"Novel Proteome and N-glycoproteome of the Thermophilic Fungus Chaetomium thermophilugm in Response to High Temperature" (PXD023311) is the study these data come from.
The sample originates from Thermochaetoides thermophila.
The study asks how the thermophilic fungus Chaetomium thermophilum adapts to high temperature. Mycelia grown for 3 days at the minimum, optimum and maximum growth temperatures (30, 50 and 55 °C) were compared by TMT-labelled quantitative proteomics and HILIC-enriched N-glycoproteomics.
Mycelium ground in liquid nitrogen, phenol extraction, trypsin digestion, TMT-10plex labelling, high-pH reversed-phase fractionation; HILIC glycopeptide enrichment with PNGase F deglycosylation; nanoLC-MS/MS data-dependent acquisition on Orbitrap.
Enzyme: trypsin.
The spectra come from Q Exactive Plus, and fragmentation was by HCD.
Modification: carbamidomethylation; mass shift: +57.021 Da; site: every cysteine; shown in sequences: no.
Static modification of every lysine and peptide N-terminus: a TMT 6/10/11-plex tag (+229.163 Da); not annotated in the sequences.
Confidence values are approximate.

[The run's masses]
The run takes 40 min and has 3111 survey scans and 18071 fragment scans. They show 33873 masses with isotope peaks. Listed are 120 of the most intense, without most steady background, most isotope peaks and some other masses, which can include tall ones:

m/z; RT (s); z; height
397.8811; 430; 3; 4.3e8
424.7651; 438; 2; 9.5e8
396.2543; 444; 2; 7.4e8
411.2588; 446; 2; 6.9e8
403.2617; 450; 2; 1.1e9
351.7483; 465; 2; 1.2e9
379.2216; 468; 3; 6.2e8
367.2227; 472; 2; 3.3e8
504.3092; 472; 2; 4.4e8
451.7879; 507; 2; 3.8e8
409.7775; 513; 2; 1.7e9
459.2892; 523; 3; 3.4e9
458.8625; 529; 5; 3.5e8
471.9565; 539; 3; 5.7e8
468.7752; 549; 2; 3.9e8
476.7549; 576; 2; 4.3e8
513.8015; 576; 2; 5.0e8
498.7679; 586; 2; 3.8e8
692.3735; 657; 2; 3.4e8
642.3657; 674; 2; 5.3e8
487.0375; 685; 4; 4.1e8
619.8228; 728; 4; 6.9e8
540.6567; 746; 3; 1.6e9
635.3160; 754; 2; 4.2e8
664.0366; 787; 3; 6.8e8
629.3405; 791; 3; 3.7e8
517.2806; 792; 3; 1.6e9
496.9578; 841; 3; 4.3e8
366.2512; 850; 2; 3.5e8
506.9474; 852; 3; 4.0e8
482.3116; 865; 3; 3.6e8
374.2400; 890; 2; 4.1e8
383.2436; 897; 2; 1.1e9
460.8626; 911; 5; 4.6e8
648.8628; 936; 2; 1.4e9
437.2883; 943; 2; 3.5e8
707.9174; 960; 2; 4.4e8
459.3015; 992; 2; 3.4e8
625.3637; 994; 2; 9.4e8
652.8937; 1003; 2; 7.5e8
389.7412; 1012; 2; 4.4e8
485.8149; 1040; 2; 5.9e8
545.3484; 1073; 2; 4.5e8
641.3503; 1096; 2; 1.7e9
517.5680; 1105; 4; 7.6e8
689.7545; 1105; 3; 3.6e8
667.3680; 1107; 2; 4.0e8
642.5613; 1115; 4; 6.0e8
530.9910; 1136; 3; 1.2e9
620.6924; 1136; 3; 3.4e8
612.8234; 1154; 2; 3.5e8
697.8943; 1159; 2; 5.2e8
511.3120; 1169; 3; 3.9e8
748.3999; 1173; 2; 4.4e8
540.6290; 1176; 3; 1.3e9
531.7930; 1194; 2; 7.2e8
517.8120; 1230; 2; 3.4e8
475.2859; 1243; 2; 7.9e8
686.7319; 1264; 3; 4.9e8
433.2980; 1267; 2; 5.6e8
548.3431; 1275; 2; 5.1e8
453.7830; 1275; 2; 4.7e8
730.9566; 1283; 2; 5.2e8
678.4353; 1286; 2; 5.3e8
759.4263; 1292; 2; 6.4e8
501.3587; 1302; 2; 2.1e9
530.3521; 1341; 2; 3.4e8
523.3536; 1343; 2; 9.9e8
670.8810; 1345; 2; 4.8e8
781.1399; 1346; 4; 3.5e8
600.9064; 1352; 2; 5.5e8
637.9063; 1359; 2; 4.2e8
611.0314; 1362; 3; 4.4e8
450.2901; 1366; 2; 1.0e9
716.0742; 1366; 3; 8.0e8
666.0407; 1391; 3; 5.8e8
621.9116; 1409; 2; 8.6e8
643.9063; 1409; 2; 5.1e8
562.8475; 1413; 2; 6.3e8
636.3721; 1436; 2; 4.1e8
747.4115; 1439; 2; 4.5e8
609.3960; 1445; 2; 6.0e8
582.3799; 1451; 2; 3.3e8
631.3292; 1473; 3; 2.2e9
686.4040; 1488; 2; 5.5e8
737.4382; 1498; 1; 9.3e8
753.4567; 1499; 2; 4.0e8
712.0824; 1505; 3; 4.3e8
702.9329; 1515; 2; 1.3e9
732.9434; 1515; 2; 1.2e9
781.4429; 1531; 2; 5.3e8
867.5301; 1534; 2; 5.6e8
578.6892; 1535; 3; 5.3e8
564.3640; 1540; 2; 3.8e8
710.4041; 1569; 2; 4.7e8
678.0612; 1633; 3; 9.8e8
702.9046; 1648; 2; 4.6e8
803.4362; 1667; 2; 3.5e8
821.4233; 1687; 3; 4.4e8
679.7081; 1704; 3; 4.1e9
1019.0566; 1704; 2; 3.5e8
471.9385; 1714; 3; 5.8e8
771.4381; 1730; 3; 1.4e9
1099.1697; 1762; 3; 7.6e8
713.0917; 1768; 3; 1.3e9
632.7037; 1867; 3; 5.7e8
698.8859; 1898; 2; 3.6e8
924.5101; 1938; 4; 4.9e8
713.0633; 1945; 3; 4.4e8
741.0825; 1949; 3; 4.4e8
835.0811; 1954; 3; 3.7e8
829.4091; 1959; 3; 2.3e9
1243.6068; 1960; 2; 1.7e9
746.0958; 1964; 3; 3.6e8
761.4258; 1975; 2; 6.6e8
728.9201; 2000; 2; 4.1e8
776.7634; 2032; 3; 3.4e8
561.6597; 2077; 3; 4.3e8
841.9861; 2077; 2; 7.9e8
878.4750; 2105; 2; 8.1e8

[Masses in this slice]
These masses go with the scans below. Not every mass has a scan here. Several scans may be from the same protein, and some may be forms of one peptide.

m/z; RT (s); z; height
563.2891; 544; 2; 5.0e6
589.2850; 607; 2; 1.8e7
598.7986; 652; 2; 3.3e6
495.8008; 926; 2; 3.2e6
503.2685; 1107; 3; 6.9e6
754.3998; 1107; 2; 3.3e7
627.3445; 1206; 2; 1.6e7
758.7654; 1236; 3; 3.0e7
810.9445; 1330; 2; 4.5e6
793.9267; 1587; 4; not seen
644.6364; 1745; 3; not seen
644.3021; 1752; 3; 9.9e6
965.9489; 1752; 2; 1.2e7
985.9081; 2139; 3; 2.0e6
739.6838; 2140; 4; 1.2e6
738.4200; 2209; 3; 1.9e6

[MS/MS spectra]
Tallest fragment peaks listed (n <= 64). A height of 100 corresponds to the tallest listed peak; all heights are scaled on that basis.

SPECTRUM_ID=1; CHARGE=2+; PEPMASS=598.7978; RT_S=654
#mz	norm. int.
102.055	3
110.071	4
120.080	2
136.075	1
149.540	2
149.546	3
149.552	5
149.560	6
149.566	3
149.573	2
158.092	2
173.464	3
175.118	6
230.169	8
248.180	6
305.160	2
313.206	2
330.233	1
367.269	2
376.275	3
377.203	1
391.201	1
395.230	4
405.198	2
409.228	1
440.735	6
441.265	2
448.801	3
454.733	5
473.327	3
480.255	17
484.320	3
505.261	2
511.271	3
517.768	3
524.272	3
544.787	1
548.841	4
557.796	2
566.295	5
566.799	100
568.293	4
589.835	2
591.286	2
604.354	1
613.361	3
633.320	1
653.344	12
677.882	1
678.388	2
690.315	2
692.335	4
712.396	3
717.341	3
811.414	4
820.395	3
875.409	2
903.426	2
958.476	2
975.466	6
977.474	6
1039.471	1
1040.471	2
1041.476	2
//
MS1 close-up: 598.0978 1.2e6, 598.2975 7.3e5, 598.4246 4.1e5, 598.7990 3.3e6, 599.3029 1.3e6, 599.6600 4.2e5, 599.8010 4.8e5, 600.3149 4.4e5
Proposed peptide: M[+15.9949]QPDGTFR
Chance of being right: 90%
Fragment annotation: {"immonium F": 120.080, "y(1)-NH3": 158.092, "y(1)": 175.118, "intact tag": 230.169, "y(2)-NH3": 305.160, "b(1)": 377.203, "b(2)-CH4SO": 441.265, "y(4)": 480.255, "b(2)": 505.261, "precursor-CH4SO 2+": 566.799, "b(4)-CH4SO": 653.344, "y(6)": 692.335, "b(4)": 717.341, "b(6)-CH4SO": 811.414, "y(7)": 820.395, "b(6)": 875.409, "b(7)-CH4SO": 958.476}

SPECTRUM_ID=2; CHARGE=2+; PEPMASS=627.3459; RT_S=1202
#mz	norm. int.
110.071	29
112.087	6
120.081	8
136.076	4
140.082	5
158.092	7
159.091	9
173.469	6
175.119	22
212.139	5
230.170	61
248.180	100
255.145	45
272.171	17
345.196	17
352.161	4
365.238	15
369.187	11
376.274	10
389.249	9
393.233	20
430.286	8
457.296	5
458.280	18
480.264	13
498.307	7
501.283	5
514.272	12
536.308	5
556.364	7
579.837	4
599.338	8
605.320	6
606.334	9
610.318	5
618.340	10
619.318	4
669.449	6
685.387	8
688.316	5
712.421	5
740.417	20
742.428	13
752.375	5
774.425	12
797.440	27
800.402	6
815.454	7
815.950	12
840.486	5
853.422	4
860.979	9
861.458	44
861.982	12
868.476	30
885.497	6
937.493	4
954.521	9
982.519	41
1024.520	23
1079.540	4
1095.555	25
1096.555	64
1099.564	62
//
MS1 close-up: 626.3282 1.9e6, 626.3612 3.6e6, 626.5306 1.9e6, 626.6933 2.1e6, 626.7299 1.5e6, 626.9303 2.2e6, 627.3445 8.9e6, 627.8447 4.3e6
Proposed peptide: YSFIGANPR
Chance of being right: 99%
Fragment annotation: {"immonium R-NH3": 112.087, "immonium F": 120.081, "immonium Y": 136.076, "y(1)-NH3": 158.092, "y(1)": 175.119, "intact tag": 230.170, "y(2)-NH3": 255.145, "y(2)": 272.171, "a(1)": 365.238, "y(3)-NH3": 369.187, "b(1)": 393.233, "b(2)": 480.264, "y(5)": 514.272, "a(3)": 599.338, "precursor-H2O 2+": 618.340, "a(4)": 712.421, "b(4)": 740.417, "y(7)": 774.425, "b(5)": 797.440, "a(6)": 840.486, "y(8)": 861.458, "b(6)": 868.476, "a(7)": 954.521, "b(7)": 982.519}

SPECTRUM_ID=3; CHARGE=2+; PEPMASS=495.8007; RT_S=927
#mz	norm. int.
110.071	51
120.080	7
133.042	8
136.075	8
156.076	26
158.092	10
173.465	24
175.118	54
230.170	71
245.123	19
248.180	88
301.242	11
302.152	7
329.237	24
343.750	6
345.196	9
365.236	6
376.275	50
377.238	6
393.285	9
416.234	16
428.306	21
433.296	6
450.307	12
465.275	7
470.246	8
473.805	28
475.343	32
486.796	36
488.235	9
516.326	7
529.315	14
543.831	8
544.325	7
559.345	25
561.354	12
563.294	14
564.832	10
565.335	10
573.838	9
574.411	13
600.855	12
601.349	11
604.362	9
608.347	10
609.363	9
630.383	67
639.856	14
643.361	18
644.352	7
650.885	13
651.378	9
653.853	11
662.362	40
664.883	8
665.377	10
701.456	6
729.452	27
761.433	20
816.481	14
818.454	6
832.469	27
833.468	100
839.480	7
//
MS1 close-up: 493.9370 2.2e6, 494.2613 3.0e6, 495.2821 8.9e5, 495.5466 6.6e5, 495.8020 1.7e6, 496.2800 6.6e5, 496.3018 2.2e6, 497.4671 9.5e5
Proposed peptide: VVMAVSR
Chance of being right: 99%
Fragment annotation: {"y(1)-NH3": 158.092, "y(1)": 175.118, "intact tag": 230.170, "y(2)-NH3": 245.123, "a(1)": 301.242, "internal VMA": 302.152, "b(1)": 329.237, "b(2)": 428.306, "precursor-H2O 2+": 486.796, "b(3)": 559.345, "y(5)": 563.294, "b(4)": 630.383, "y(6)-H2O": 644.352, "y(6)": 662.362, "a(5)": 701.456, "b(5)": 729.452, "b(6)": 816.481}

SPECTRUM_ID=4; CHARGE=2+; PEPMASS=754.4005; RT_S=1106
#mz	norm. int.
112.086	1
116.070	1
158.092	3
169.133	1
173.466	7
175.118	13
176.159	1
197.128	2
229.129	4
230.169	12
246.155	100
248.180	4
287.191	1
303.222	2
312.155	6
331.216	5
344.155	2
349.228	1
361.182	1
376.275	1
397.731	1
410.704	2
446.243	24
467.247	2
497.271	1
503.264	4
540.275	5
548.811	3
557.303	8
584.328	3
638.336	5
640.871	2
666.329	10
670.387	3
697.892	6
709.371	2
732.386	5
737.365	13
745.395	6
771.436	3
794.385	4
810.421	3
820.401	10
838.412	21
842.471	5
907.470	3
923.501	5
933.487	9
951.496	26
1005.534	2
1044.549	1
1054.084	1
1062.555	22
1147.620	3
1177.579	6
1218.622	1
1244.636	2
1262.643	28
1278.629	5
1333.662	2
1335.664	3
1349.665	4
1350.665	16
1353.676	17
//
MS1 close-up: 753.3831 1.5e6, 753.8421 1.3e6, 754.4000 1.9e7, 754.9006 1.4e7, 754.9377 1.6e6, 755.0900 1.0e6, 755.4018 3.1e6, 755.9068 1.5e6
Proposed peptide: TDGYATLPVDAR
Chance of being right: 99%
Fragment annotation: {"immonium R-NH3": 112.086, "y(1)-NH3": 158.092, "internal PV-CO": 169.133, "y(1)": 175.118, "internal PV": 197.128, "y(2)-NH3": 229.129, "intact tag": 230.169, "y(2)": 246.155, "a(1)": 303.222, "internal PVD": 312.155, "b(1)": 331.216, "y(3)-NH3": 344.155, "y(3)": 361.182, "b(2)": 446.243, "b(3)": 503.264, "y(5)-NH3": 540.275, "y(5)": 557.303, "a(4)": 638.336, "b(4)": 666.329, "y(6)": 670.387, "a(5)": 709.371, "b(5)": 737.365, "precursor-H2O 2+": 745.395, "y(7)": 771.436, "a(6)": 810.421, "b(6)-H2O": 820.401, "b(6)": 838.412, "y(8)": 842.471, "a(7)": 923.501, "b(7)-H2O": 933.487, "b(7)": 951.496, "y(9)": 1005.534, "y(10)-H2O": 1044.549, "y(10)": 1062.555, "b(9)": 1147.620, "y(11)": 1177.579, "b(10)-H2O": 1244.636, "b(10)": 1262.643}

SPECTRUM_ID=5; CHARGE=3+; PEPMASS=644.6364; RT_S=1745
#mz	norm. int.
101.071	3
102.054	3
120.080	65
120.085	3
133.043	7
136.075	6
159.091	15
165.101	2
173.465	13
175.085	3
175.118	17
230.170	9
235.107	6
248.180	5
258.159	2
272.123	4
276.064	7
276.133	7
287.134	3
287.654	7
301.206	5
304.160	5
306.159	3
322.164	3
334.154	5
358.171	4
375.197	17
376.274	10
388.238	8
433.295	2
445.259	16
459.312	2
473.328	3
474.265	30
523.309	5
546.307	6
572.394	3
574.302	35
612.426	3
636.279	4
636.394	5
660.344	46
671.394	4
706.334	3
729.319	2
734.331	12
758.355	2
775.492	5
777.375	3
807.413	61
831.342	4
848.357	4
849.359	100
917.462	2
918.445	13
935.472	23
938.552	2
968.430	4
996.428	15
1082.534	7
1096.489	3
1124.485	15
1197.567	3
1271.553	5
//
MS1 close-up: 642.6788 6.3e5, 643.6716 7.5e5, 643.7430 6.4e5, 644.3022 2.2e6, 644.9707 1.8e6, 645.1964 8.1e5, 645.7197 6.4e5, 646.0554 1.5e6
Proposed peptide: ASGECDFQFWVAER as its M+1 isotope
Chance of being right: 99%
Fragment annotation: {"immonium Q": 101.071, "immonium E": 102.054, "immonium F": 120.080, "immonium C(cam)": 133.043, "immonium W": 159.091, "y(1)": 175.118, "intact tag": 230.170, "internal CD": 276.064, "internal FQ": 276.133, "y(2)-NH3": 287.134, "b(1)": 301.206, "y(2)": 304.160, "internal FW-CO": 306.159, "y(5)-NH3 2+": 322.164, "internal FW": 334.154, "y(3)-NH3": 358.171, "y(3)": 375.197, "b(2)": 388.238, "b(3)": 445.259, "y(4)": 474.265, "a(4)": 546.307, "b(4)": 574.302, "y(5)": 660.344, "a(5)": 706.334, "b(5)": 734.331, "y(6)": 807.413, "b(6)-H2O": 831.342, "b(6)": 849.359, "y(7)-H2O": 917.462, "y(7)-NH3": 918.445, "y(7)": 935.472, "a(7)": 968.430, "b(7)": 996.428, "y(8)": 1082.534, "a(8)": 1096.489, "b(8)": 1124.485, "y(9)": 1197.567, "b(9)": 1271.553}

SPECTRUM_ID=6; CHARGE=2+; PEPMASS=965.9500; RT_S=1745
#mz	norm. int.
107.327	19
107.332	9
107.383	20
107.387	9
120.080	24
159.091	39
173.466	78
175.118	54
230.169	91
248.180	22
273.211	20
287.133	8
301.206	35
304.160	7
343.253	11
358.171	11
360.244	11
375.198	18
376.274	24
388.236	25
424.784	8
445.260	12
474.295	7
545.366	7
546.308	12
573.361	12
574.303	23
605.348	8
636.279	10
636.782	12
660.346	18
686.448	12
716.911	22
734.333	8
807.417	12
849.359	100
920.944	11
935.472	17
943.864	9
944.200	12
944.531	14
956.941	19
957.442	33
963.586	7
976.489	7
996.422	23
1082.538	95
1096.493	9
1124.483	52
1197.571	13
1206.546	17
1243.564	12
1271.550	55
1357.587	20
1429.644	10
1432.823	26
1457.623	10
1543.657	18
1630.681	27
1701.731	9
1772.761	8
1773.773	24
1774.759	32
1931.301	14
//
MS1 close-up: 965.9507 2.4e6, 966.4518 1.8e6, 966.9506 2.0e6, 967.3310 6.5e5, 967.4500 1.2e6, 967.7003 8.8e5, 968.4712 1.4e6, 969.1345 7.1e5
Proposed peptide: ASGECDFQFWVAER
Chance of being right: 99%
Fragment annotation: {"immonium F": 120.080, "immonium W": 159.091, "y(1)": 175.118, "intact tag": 230.169, "a(1)": 273.211, "y(2)-NH3": 287.133, "b(1)": 301.206, "y(2)": 304.160, "y(3)-NH3": 358.171, "a(2)": 360.244, "y(3)": 375.198, "b(2)": 388.236, "b(3)": 445.260, "a(4)": 546.308, "b(4)": 574.303, "y(5)": 660.346, "b(5)": 734.333, "y(6)": 807.417, "b(6)": 849.359, "y(7)": 935.472, "precursor-H2O 2+": 956.941, "precursor-NH3 2+": 957.442, "b(7)": 996.422, "y(8)": 1082.538, "a(8)": 1096.493, "b(8)": 1124.483, "y(9)": 1197.571, "a(9)": 1243.564, "b(9)": 1271.550, "y(10)": 1357.587, "a(10)": 1429.644, "b(10)": 1457.623, "y(12)": 1543.657, "y(13)": 1630.681}

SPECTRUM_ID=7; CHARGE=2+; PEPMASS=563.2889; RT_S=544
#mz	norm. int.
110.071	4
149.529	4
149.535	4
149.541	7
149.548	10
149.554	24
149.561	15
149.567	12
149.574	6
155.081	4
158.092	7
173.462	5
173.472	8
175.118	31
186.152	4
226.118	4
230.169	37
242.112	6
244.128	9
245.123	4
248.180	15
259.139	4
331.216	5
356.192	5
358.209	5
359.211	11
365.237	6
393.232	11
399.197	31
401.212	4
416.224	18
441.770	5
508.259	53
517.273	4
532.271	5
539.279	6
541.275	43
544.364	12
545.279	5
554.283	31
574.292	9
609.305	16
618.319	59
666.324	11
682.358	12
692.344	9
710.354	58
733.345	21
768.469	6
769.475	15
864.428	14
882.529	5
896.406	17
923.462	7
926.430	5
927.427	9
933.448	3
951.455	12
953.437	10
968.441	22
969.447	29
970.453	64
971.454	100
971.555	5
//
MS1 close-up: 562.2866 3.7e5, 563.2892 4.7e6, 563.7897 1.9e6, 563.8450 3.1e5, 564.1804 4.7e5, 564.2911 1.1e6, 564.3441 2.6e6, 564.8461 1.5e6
Proposed peptide: YDTTPGSR
Chance of being right: 99%
Fragment annotation: {"y(1)-NH3": 158.092, "y(1)": 175.118, "intact tag": 230.169, "internal PGS": 242.112, "y(2)-NH3": 245.123, "y(5) 2+": 259.139, "a(1)": 365.237, "b(1)": 393.232, "y(4)-NH3": 399.197, "y(4)": 416.224, "b(2)": 508.259, "y(5)": 517.273, "precursor-H2O 2+": 554.283, "b(3)": 609.305, "y(6)": 618.319, "a(4)": 682.358, "b(4)-H2O": 692.344, "b(4)": 710.354, "y(7)": 733.345, "b(6)": 864.428, "a(7)": 923.462, "b(7)-H2O": 933.448, "b(7)": 951.455}

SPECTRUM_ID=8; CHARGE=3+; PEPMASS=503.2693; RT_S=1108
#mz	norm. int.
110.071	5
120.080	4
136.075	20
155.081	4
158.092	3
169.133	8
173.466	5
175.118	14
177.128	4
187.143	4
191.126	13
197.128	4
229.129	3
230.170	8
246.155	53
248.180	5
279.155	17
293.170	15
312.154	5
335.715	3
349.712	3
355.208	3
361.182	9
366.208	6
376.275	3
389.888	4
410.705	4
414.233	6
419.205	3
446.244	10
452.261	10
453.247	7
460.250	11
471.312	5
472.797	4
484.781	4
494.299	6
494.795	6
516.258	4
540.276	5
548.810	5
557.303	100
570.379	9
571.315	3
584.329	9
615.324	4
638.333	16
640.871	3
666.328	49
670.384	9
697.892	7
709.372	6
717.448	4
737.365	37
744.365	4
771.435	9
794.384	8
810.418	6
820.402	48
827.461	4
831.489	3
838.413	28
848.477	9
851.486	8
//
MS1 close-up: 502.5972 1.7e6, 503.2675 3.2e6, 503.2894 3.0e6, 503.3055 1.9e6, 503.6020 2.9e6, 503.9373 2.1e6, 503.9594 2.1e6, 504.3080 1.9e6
Same neutral mass as scan 4, at another charge and at about the same time. Shared peaks include scan 4's b(5), b(6), y(1), y(2), y(3), y(5), y(6) and y(7).
Proposed peptide: TDGYATLPVDAR
Chance of being right: 99%
Fragment annotation: {"immonium Y": 136.075, "y(1)-NH3": 158.092, "internal PV-CO": 169.133, "y(1)": 175.118, "internal PV": 197.128, "y(2)-NH3": 229.129, "intact tag": 230.170, "y(2)": 246.155, "y(5) 2+": 279.155, "internal PVD": 312.154, "y(3)": 361.182, "b(2)": 446.244, "y(4)": 460.250, "y(5)-NH3": 540.276, "y(5)": 557.303, "a(4)": 638.333, "b(4)": 666.328, "y(6)": 670.384, "a(5)": 709.372, "b(5)": 737.365, "y(7)": 771.435, "a(6)": 810.418, "b(6)-H2O": 820.402, "b(6)": 838.413}

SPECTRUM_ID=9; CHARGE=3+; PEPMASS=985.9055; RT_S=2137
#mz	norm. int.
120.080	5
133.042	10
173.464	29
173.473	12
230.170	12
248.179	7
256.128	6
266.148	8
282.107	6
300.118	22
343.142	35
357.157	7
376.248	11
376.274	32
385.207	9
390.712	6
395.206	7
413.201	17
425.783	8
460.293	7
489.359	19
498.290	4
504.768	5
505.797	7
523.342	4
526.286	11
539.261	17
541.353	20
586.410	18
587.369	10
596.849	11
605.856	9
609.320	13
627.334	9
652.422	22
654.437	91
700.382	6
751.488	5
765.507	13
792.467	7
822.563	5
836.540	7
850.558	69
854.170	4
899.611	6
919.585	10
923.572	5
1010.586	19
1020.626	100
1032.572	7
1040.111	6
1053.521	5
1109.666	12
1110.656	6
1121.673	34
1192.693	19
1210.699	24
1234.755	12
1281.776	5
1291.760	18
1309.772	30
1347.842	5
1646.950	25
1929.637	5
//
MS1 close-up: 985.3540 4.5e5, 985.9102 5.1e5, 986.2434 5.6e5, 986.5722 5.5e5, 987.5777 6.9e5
Proposed peptide: PTLLPVCVTVPSDLLTPSAIYLK
Chance of being right: 99%
Fragment annotation: {"immonium C(cam)": 133.042, "intact tag": 230.170, "internal PSA": 256.128, "internal PSD-H2O": 282.107, "internal PSD": 300.118, "internal PVC": 357.157, "y(1)": 376.274, "internal TVPS": 385.207, "internal PSDL": 413.201, "y(2)": 489.359, "b(3)-H2O": 523.342, "internal PSDLL": 526.286, "b(3)": 541.353, "internal PSDLLT": 627.334, "y(3)": 652.422, "b(4)": 654.437, "b(5)": 751.488, "y(4)": 765.507, "a(6)": 822.563, "y(5)": 836.540, "b(6)": 850.558, "y(6)": 923.572, "b(7)": 1010.586, "y(7)": 1020.626, "b(8)": 1109.666, "y(8)": 1121.673, "b(9)-H2O": 1192.693, "b(9)": 1210.699, "y(9)": 1234.755, "a(10)": 1281.776, "b(10)-H2O": 1291.760, "b(10)": 1309.772, "y(10)": 1347.842, "y(13)": 1646.950}

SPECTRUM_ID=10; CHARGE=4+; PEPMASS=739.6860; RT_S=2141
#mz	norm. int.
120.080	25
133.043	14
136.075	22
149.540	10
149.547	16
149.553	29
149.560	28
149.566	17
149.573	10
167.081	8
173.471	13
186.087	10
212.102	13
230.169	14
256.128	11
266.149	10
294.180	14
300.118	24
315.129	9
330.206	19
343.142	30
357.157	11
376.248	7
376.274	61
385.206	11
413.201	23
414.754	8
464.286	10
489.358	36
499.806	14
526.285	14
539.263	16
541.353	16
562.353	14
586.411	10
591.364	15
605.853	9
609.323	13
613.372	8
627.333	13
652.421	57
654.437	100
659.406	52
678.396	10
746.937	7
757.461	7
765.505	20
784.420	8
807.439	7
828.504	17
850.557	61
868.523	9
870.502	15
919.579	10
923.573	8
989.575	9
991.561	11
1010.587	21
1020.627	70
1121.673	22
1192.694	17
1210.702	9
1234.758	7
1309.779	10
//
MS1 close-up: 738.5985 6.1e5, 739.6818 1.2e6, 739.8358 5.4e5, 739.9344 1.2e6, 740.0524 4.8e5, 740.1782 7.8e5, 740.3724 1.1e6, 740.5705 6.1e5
The same neutral mass as scan 9, in a different charge state and at about the same time. Recurring here: that scan's y(1), y(2), y(3), y(4), y(6), y(7), y(8) and y(9).
Proposed peptide: PTLLPVCVTVPSDLLTPSAIYLK
Chance of being right: 99%
Fragment annotation: {"immonium C(cam)": 133.043, "immonium Y": 136.075, "intact tag": 230.169, "internal PSA": 256.128, "internal PSD": 300.118, "internal PVC": 357.157, "y(1)": 376.274, "internal TVPS": 385.206, "internal PSDL": 413.201, "y(2)": 489.358, "internal PSDLL": 526.285, "b(3)": 541.353, "internal PSDLLT": 627.333, "y(3)": 652.421, "b(4)": 654.437, "y(4)": 765.505, "b(6)": 850.557, "y(6)": 923.573, "b(7)": 1010.587, "y(7)": 1020.627, "y(8)": 1121.673, "b(9)-H2O": 1192.694, "b(9)": 1210.702, "y(9)": 1234.758, "b(10)": 1309.779}

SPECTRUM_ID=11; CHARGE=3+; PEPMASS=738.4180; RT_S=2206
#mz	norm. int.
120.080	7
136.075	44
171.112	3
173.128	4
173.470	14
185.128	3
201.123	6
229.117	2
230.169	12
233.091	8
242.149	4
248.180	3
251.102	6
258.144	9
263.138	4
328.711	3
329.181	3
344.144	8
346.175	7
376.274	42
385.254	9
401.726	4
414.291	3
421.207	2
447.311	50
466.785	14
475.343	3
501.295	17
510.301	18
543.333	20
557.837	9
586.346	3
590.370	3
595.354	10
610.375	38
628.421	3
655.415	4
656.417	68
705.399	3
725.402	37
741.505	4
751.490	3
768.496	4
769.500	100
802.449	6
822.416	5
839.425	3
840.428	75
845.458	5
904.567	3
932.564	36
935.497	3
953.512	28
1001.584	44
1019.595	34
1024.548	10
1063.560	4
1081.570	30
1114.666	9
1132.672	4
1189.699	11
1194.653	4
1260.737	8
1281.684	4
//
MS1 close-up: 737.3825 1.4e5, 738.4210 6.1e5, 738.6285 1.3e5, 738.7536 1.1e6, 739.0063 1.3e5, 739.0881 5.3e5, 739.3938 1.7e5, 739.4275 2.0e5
Proposed peptide: ALELLYSLGALDDYAK
Chance of being right: 99%
Fragment annotation: {"immonium Y": 136.075, "internal LG": 171.112, "internal SL-CO": 173.128, "internal AL": 185.128, "internal SL": 201.123, "internal LD": 229.117, "intact tag": 230.169, "internal YS-H2O": 233.091, "internal LGA": 242.149, "internal YS": 251.102, "internal SLG": 258.144, "internal SLGA": 329.181, "internal LDD": 344.144, "y(1)": 376.274, "b(2)": 414.291, "internal YSLG": 421.207, "y(2)": 447.311, "b(3)": 543.333, "y(3)": 610.375, "a(4)": 628.421, "b(4)": 656.417, "y(4)": 725.402, "a(5)": 741.505, "b(5)-H2O": 751.490, "b(5)": 769.500, "y(5)-H2O": 822.416, "y(5)": 840.428, "a(6)": 904.567, "b(6)": 932.564, "y(6)-H2O": 935.497, "y(6)": 953.512, "b(7)-H2O": 1001.584, "b(7)": 1019.595, "y(7)": 1024.548, "y(8)-H2O": 1063.560, "y(8)": 1081.570, "b(8)-H2O": 1114.666, "b(8)": 1132.672, "b(9)": 1189.699, "y(9)": 1194.653, "b(10)": 1260.737, "y(10)": 1281.684}

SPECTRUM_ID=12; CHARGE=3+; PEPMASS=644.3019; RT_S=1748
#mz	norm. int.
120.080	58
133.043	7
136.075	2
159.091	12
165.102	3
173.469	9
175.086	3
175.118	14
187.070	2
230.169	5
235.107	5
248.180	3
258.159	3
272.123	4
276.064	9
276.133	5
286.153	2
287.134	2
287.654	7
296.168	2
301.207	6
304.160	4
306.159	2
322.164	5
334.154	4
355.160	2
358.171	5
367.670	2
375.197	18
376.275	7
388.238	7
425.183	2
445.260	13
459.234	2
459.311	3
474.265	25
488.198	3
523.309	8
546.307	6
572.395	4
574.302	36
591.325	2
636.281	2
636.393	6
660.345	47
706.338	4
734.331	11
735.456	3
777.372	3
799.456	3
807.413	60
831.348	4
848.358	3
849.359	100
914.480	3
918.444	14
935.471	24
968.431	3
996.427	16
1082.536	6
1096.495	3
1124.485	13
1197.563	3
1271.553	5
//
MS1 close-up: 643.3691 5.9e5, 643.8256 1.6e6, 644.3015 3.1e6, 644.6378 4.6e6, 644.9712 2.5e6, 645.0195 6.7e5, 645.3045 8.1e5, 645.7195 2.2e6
Same neutral mass as scan 6, in a different charge state and at about the same time. Recurring here: that scan's y(1), y(2), y(3), y(5), y(6), y(7), y(8) and y(9).
Proposed peptide: ASGECDFQFWVAER
Chance of being right: 99%
Fragment annotation: {"immonium F": 120.080, "immonium C(cam)": 133.043, "immonium W": 159.091, "y(1)": 175.118, "internal GE": 187.070, "intact tag": 230.169, "internal CD": 276.064, "internal FQ": 276.133, "y(2)-H2O": 286.153, "y(2)-NH3": 287.134, "b(1)": 301.207, "y(2)": 304.160, "internal FW-CO": 306.159, "y(5)-NH3 2+": 322.164, "internal FW": 334.154, "y(3)-NH3": 358.171, "y(3)": 375.197, "b(2)": 388.238, "b(3)": 445.260, "y(7)-H2O 2+": 459.234, "y(4)": 474.265, "a(4)": 546.307, "b(4)": 574.302, "y(5)": 660.345, "a(5)": 706.338, "b(5)": 734.331, "y(6)": 807.413, "b(6)-H2O": 831.348, "b(6)": 849.359, "y(7)-NH3": 918.444, "y(7)": 935.471, "a(7)": 968.431, "b(7)": 996.427, "y(8)": 1082.536, "a(8)": 1096.495, "b(8)": 1124.485, "y(9)": 1197.563, "b(9)": 1271.553}

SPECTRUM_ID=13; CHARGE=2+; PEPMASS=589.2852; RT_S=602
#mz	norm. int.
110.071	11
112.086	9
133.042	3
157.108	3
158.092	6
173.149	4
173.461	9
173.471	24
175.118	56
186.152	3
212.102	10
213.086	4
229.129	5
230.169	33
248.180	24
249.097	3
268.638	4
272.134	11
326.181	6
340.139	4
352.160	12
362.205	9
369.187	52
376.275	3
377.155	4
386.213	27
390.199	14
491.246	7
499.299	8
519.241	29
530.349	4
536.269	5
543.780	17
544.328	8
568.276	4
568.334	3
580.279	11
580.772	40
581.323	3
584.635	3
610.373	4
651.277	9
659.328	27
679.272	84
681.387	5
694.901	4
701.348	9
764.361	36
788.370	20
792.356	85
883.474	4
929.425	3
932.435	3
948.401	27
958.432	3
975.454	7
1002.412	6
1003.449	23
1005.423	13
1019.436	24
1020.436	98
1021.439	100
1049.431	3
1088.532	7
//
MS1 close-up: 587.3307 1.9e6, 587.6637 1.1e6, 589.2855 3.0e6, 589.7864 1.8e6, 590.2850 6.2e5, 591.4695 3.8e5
Proposed peptide: CECIPNR
Chance of being right: 98%
Fragment annotation: {"immonium R-NH3": 112.086, "immonium C(cam)": 133.042, "y(1)-H2O": 157.108, "y(1)-NH3": 158.092, "y(1)": 175.118, "internal PN": 212.102, "intact tag": 230.169, "y(2)-NH3": 272.134, "a(1)": 362.205, "y(3)-NH3": 369.187, "y(3)": 386.213, "b(1)": 390.199, "a(2)": 491.246, "y(4)": 499.299, "b(2)": 519.241, "precursor-H2O 2+": 580.279, "precursor-NH3 2+": 580.772, "a(3)": 651.277, "y(5)": 659.328, "b(3)": 679.272, "a(4)": 764.361, "y(6)": 788.370, "b(4)": 792.356, "a(6)": 975.454, "b(6)": 1003.449}

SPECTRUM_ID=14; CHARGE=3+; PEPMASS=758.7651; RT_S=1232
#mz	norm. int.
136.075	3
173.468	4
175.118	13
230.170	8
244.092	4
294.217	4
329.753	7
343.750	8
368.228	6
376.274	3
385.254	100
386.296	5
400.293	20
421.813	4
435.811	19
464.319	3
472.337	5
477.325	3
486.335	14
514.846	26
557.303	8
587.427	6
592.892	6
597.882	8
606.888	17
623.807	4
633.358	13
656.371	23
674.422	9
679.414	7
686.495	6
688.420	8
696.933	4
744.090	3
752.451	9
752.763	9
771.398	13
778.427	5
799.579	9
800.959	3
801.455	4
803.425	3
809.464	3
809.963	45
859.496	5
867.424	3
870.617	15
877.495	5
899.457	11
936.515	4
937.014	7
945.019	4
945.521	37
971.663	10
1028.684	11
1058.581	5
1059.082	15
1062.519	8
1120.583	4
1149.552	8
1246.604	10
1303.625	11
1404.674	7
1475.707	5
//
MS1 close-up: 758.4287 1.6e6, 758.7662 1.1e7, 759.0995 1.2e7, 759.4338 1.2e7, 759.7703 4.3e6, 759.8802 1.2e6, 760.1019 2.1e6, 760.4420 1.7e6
Proposed peptide: KVLATGPSYQDVGDPLR
Chance of being right: 99%
Fragment annotation: {"immonium Y": 136.075, "y(1)": 175.118, "intact tag": 230.170, "internal QD": 244.092, "b(1) 2+": 294.217, "b(2) 2+": 343.750, "y(3)-NH3": 368.228, "y(3)": 385.254, "b(3) 2+": 400.293, "b(4) 2+": 435.811, "b(5)-H2O 2+": 477.325, "b(5) 2+": 486.335, "b(6) 2+": 514.846, "y(5)": 557.303, "b(1)": 587.427, "b(8)-H2O 2+": 597.882, "b(8) 2+": 606.888, "y(11) 2+": 623.807, "y(6)": 656.371, "b(9)-H2O 2+": 679.414, "b(2)": 686.495, "b(9) 2+": 688.420, "b(10) 2+": 752.451, "precursor-H2O 3+": 752.763, "y(7)": 771.398, "b(3)": 799.579, "b(11)-H2O 2+": 800.959, "b(11)-NH3 2+": 801.455, "b(11) 2+": 809.963, "b(12) 2+": 859.496, "b(4)": 870.617, "y(8)": 899.457, "b(14)-H2O 2+": 936.515, "b(14)-NH3 2+": 937.014, "b(14) 2+": 945.521, "b(5)": 971.663, "b(6)": 1028.684, "y(9)": 1062.519, "y(10)": 1149.552, "y(11)": 1246.604, "y(12)": 1303.625, "y(13)": 1404.674, "y(14)": 1475.707}

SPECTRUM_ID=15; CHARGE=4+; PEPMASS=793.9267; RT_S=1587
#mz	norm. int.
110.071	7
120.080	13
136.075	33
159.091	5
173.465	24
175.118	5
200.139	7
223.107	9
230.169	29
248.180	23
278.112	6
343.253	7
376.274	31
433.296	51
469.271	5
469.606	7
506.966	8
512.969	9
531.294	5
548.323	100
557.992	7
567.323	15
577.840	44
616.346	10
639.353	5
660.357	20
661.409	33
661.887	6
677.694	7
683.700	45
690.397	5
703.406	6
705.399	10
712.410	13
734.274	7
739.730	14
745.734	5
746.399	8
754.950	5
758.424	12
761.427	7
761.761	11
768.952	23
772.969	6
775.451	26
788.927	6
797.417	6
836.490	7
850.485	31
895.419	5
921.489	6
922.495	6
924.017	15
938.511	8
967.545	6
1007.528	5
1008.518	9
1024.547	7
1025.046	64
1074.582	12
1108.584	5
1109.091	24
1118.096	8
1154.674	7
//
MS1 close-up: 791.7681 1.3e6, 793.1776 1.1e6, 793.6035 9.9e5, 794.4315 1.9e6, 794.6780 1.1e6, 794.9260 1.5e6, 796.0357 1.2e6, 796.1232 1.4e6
Proposed peptide: LMADHKPATLYFSDVSYNLN[+0.9840]GK
Chance of being right: 99%
Fragment annotation: {"immonium H": 110.071, "immonium F": 120.080, "immonium Y": 136.075, "intact tag": 230.169, "internal YN": 278.112, "b(1)": 343.253, "y(1)": 376.274, "y(2)": 433.296, "b(10) 3+": 512.969, "y(3)-NH3": 531.294, "y(3)": 548.323, "b(11) 3+": 567.323, "b(6) 2+": 577.840, "b(12) 3+": 616.346, "b(4)": 660.357, "y(4)": 661.409, "b(8) 2+": 661.887, "b(14) 3+": 683.700, "b(9)-H2O 2+": 703.406, "b(9) 2+": 712.410, "b(16) 3+": 745.734, "y(5)-NH3": 758.424, "b(10) 2+": 768.952, "y(5)": 775.451, "b(5)": 797.417, "b(11) 2+": 850.485, "y(6)-NH3": 921.489, "y(6)-NH3 13C": 922.495, "b(12) 2+": 924.017, "y(6)": 938.511, "y(7)-H2O": 1007.528, "y(7)-NH3": 1008.518, "b(14) 2+": 1025.046, "b(15) 2+": 1074.582, "b(16)-H2O 2+": 1109.091, "b(16) 2+": 1118.096, "b(6)": 1154.674}

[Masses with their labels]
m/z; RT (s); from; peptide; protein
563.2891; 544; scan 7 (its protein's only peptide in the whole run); YDTTPGSR; Uncharacterized protein (G0SDU8) (rests on one peptide)
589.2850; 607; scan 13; CECIPNR; Uncharacterized protein (G0SBX3)
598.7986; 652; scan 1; M[+15.9949]QPDGTFR; RNA helicase (G0RZD6)
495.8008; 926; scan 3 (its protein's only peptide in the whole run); VVMAVSR; Putative FAD binding protein (G0SAS8) (rests on one peptide)
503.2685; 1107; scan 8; TDGYATLPVDAR; Anthranilate synthase component I-like protein (G0S9D5)
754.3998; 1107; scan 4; TDGYATLPVDAR; Anthranilate synthase component I-like protein (G0S9D5)
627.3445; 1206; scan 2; YSFIGANPR; Anthranilate synthase component I-like protein (G0S9D5)
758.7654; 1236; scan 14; KVLATGPSYQDVGDPLR; Anthranilate synthase component I-like protein (G0S9D5)
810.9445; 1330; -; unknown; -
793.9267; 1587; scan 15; LMADHKPATLYFSDVSYNLN[+0.9840]GK; Uncharacterized protein (G0SBX3)
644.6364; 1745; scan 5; ASGECDFQFWVAER as its M+1 isotope; Uncharacterized protein (G0SBX3)
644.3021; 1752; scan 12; ASGECDFQFWVAER; Uncharacterized protein (G0SBX3)
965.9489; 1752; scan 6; ASGECDFQFWVAER; Uncharacterized protein (G0SBX3)
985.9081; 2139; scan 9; PTLLPVCVTVPSDLLTPSAIYLK; Anthranilate synthase component I-like protein (G0S9D5)
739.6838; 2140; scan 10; PTLLPVCVTVPSDLLTPSAIYLK; Anthranilate synthase component I-like protein (G0S9D5)
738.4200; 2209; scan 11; ALELLYSLGALDDYAK; RNA helicase (G0RZD6)

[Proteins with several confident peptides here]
- Scans 1 and 11: 2 peptides of RNA helicase (CTHT_0002590, G0RZD6, Chaetomium thermophilum). These scans cover residues 431-446 and 605-612 of its 672 residues.
- Scans 2, 4, 8, 9, 10 and 14: 4 peptides of Anthranilate synthase component I-like protein (CTHT_0045450, G0S9D5, Chaetomium thermophilum). These scans cover residues 237-259, 285-310 and 517-528 of its 781 residues.
- Scans 5, 6, 12, 13 and 15: 3 peptides of Uncharacterized protein (CTHT_0055120, G0SBX3, Chaetomium thermophilum). These scans cover residues 178-191, 224-230 and 360-381 of its 1077 residues.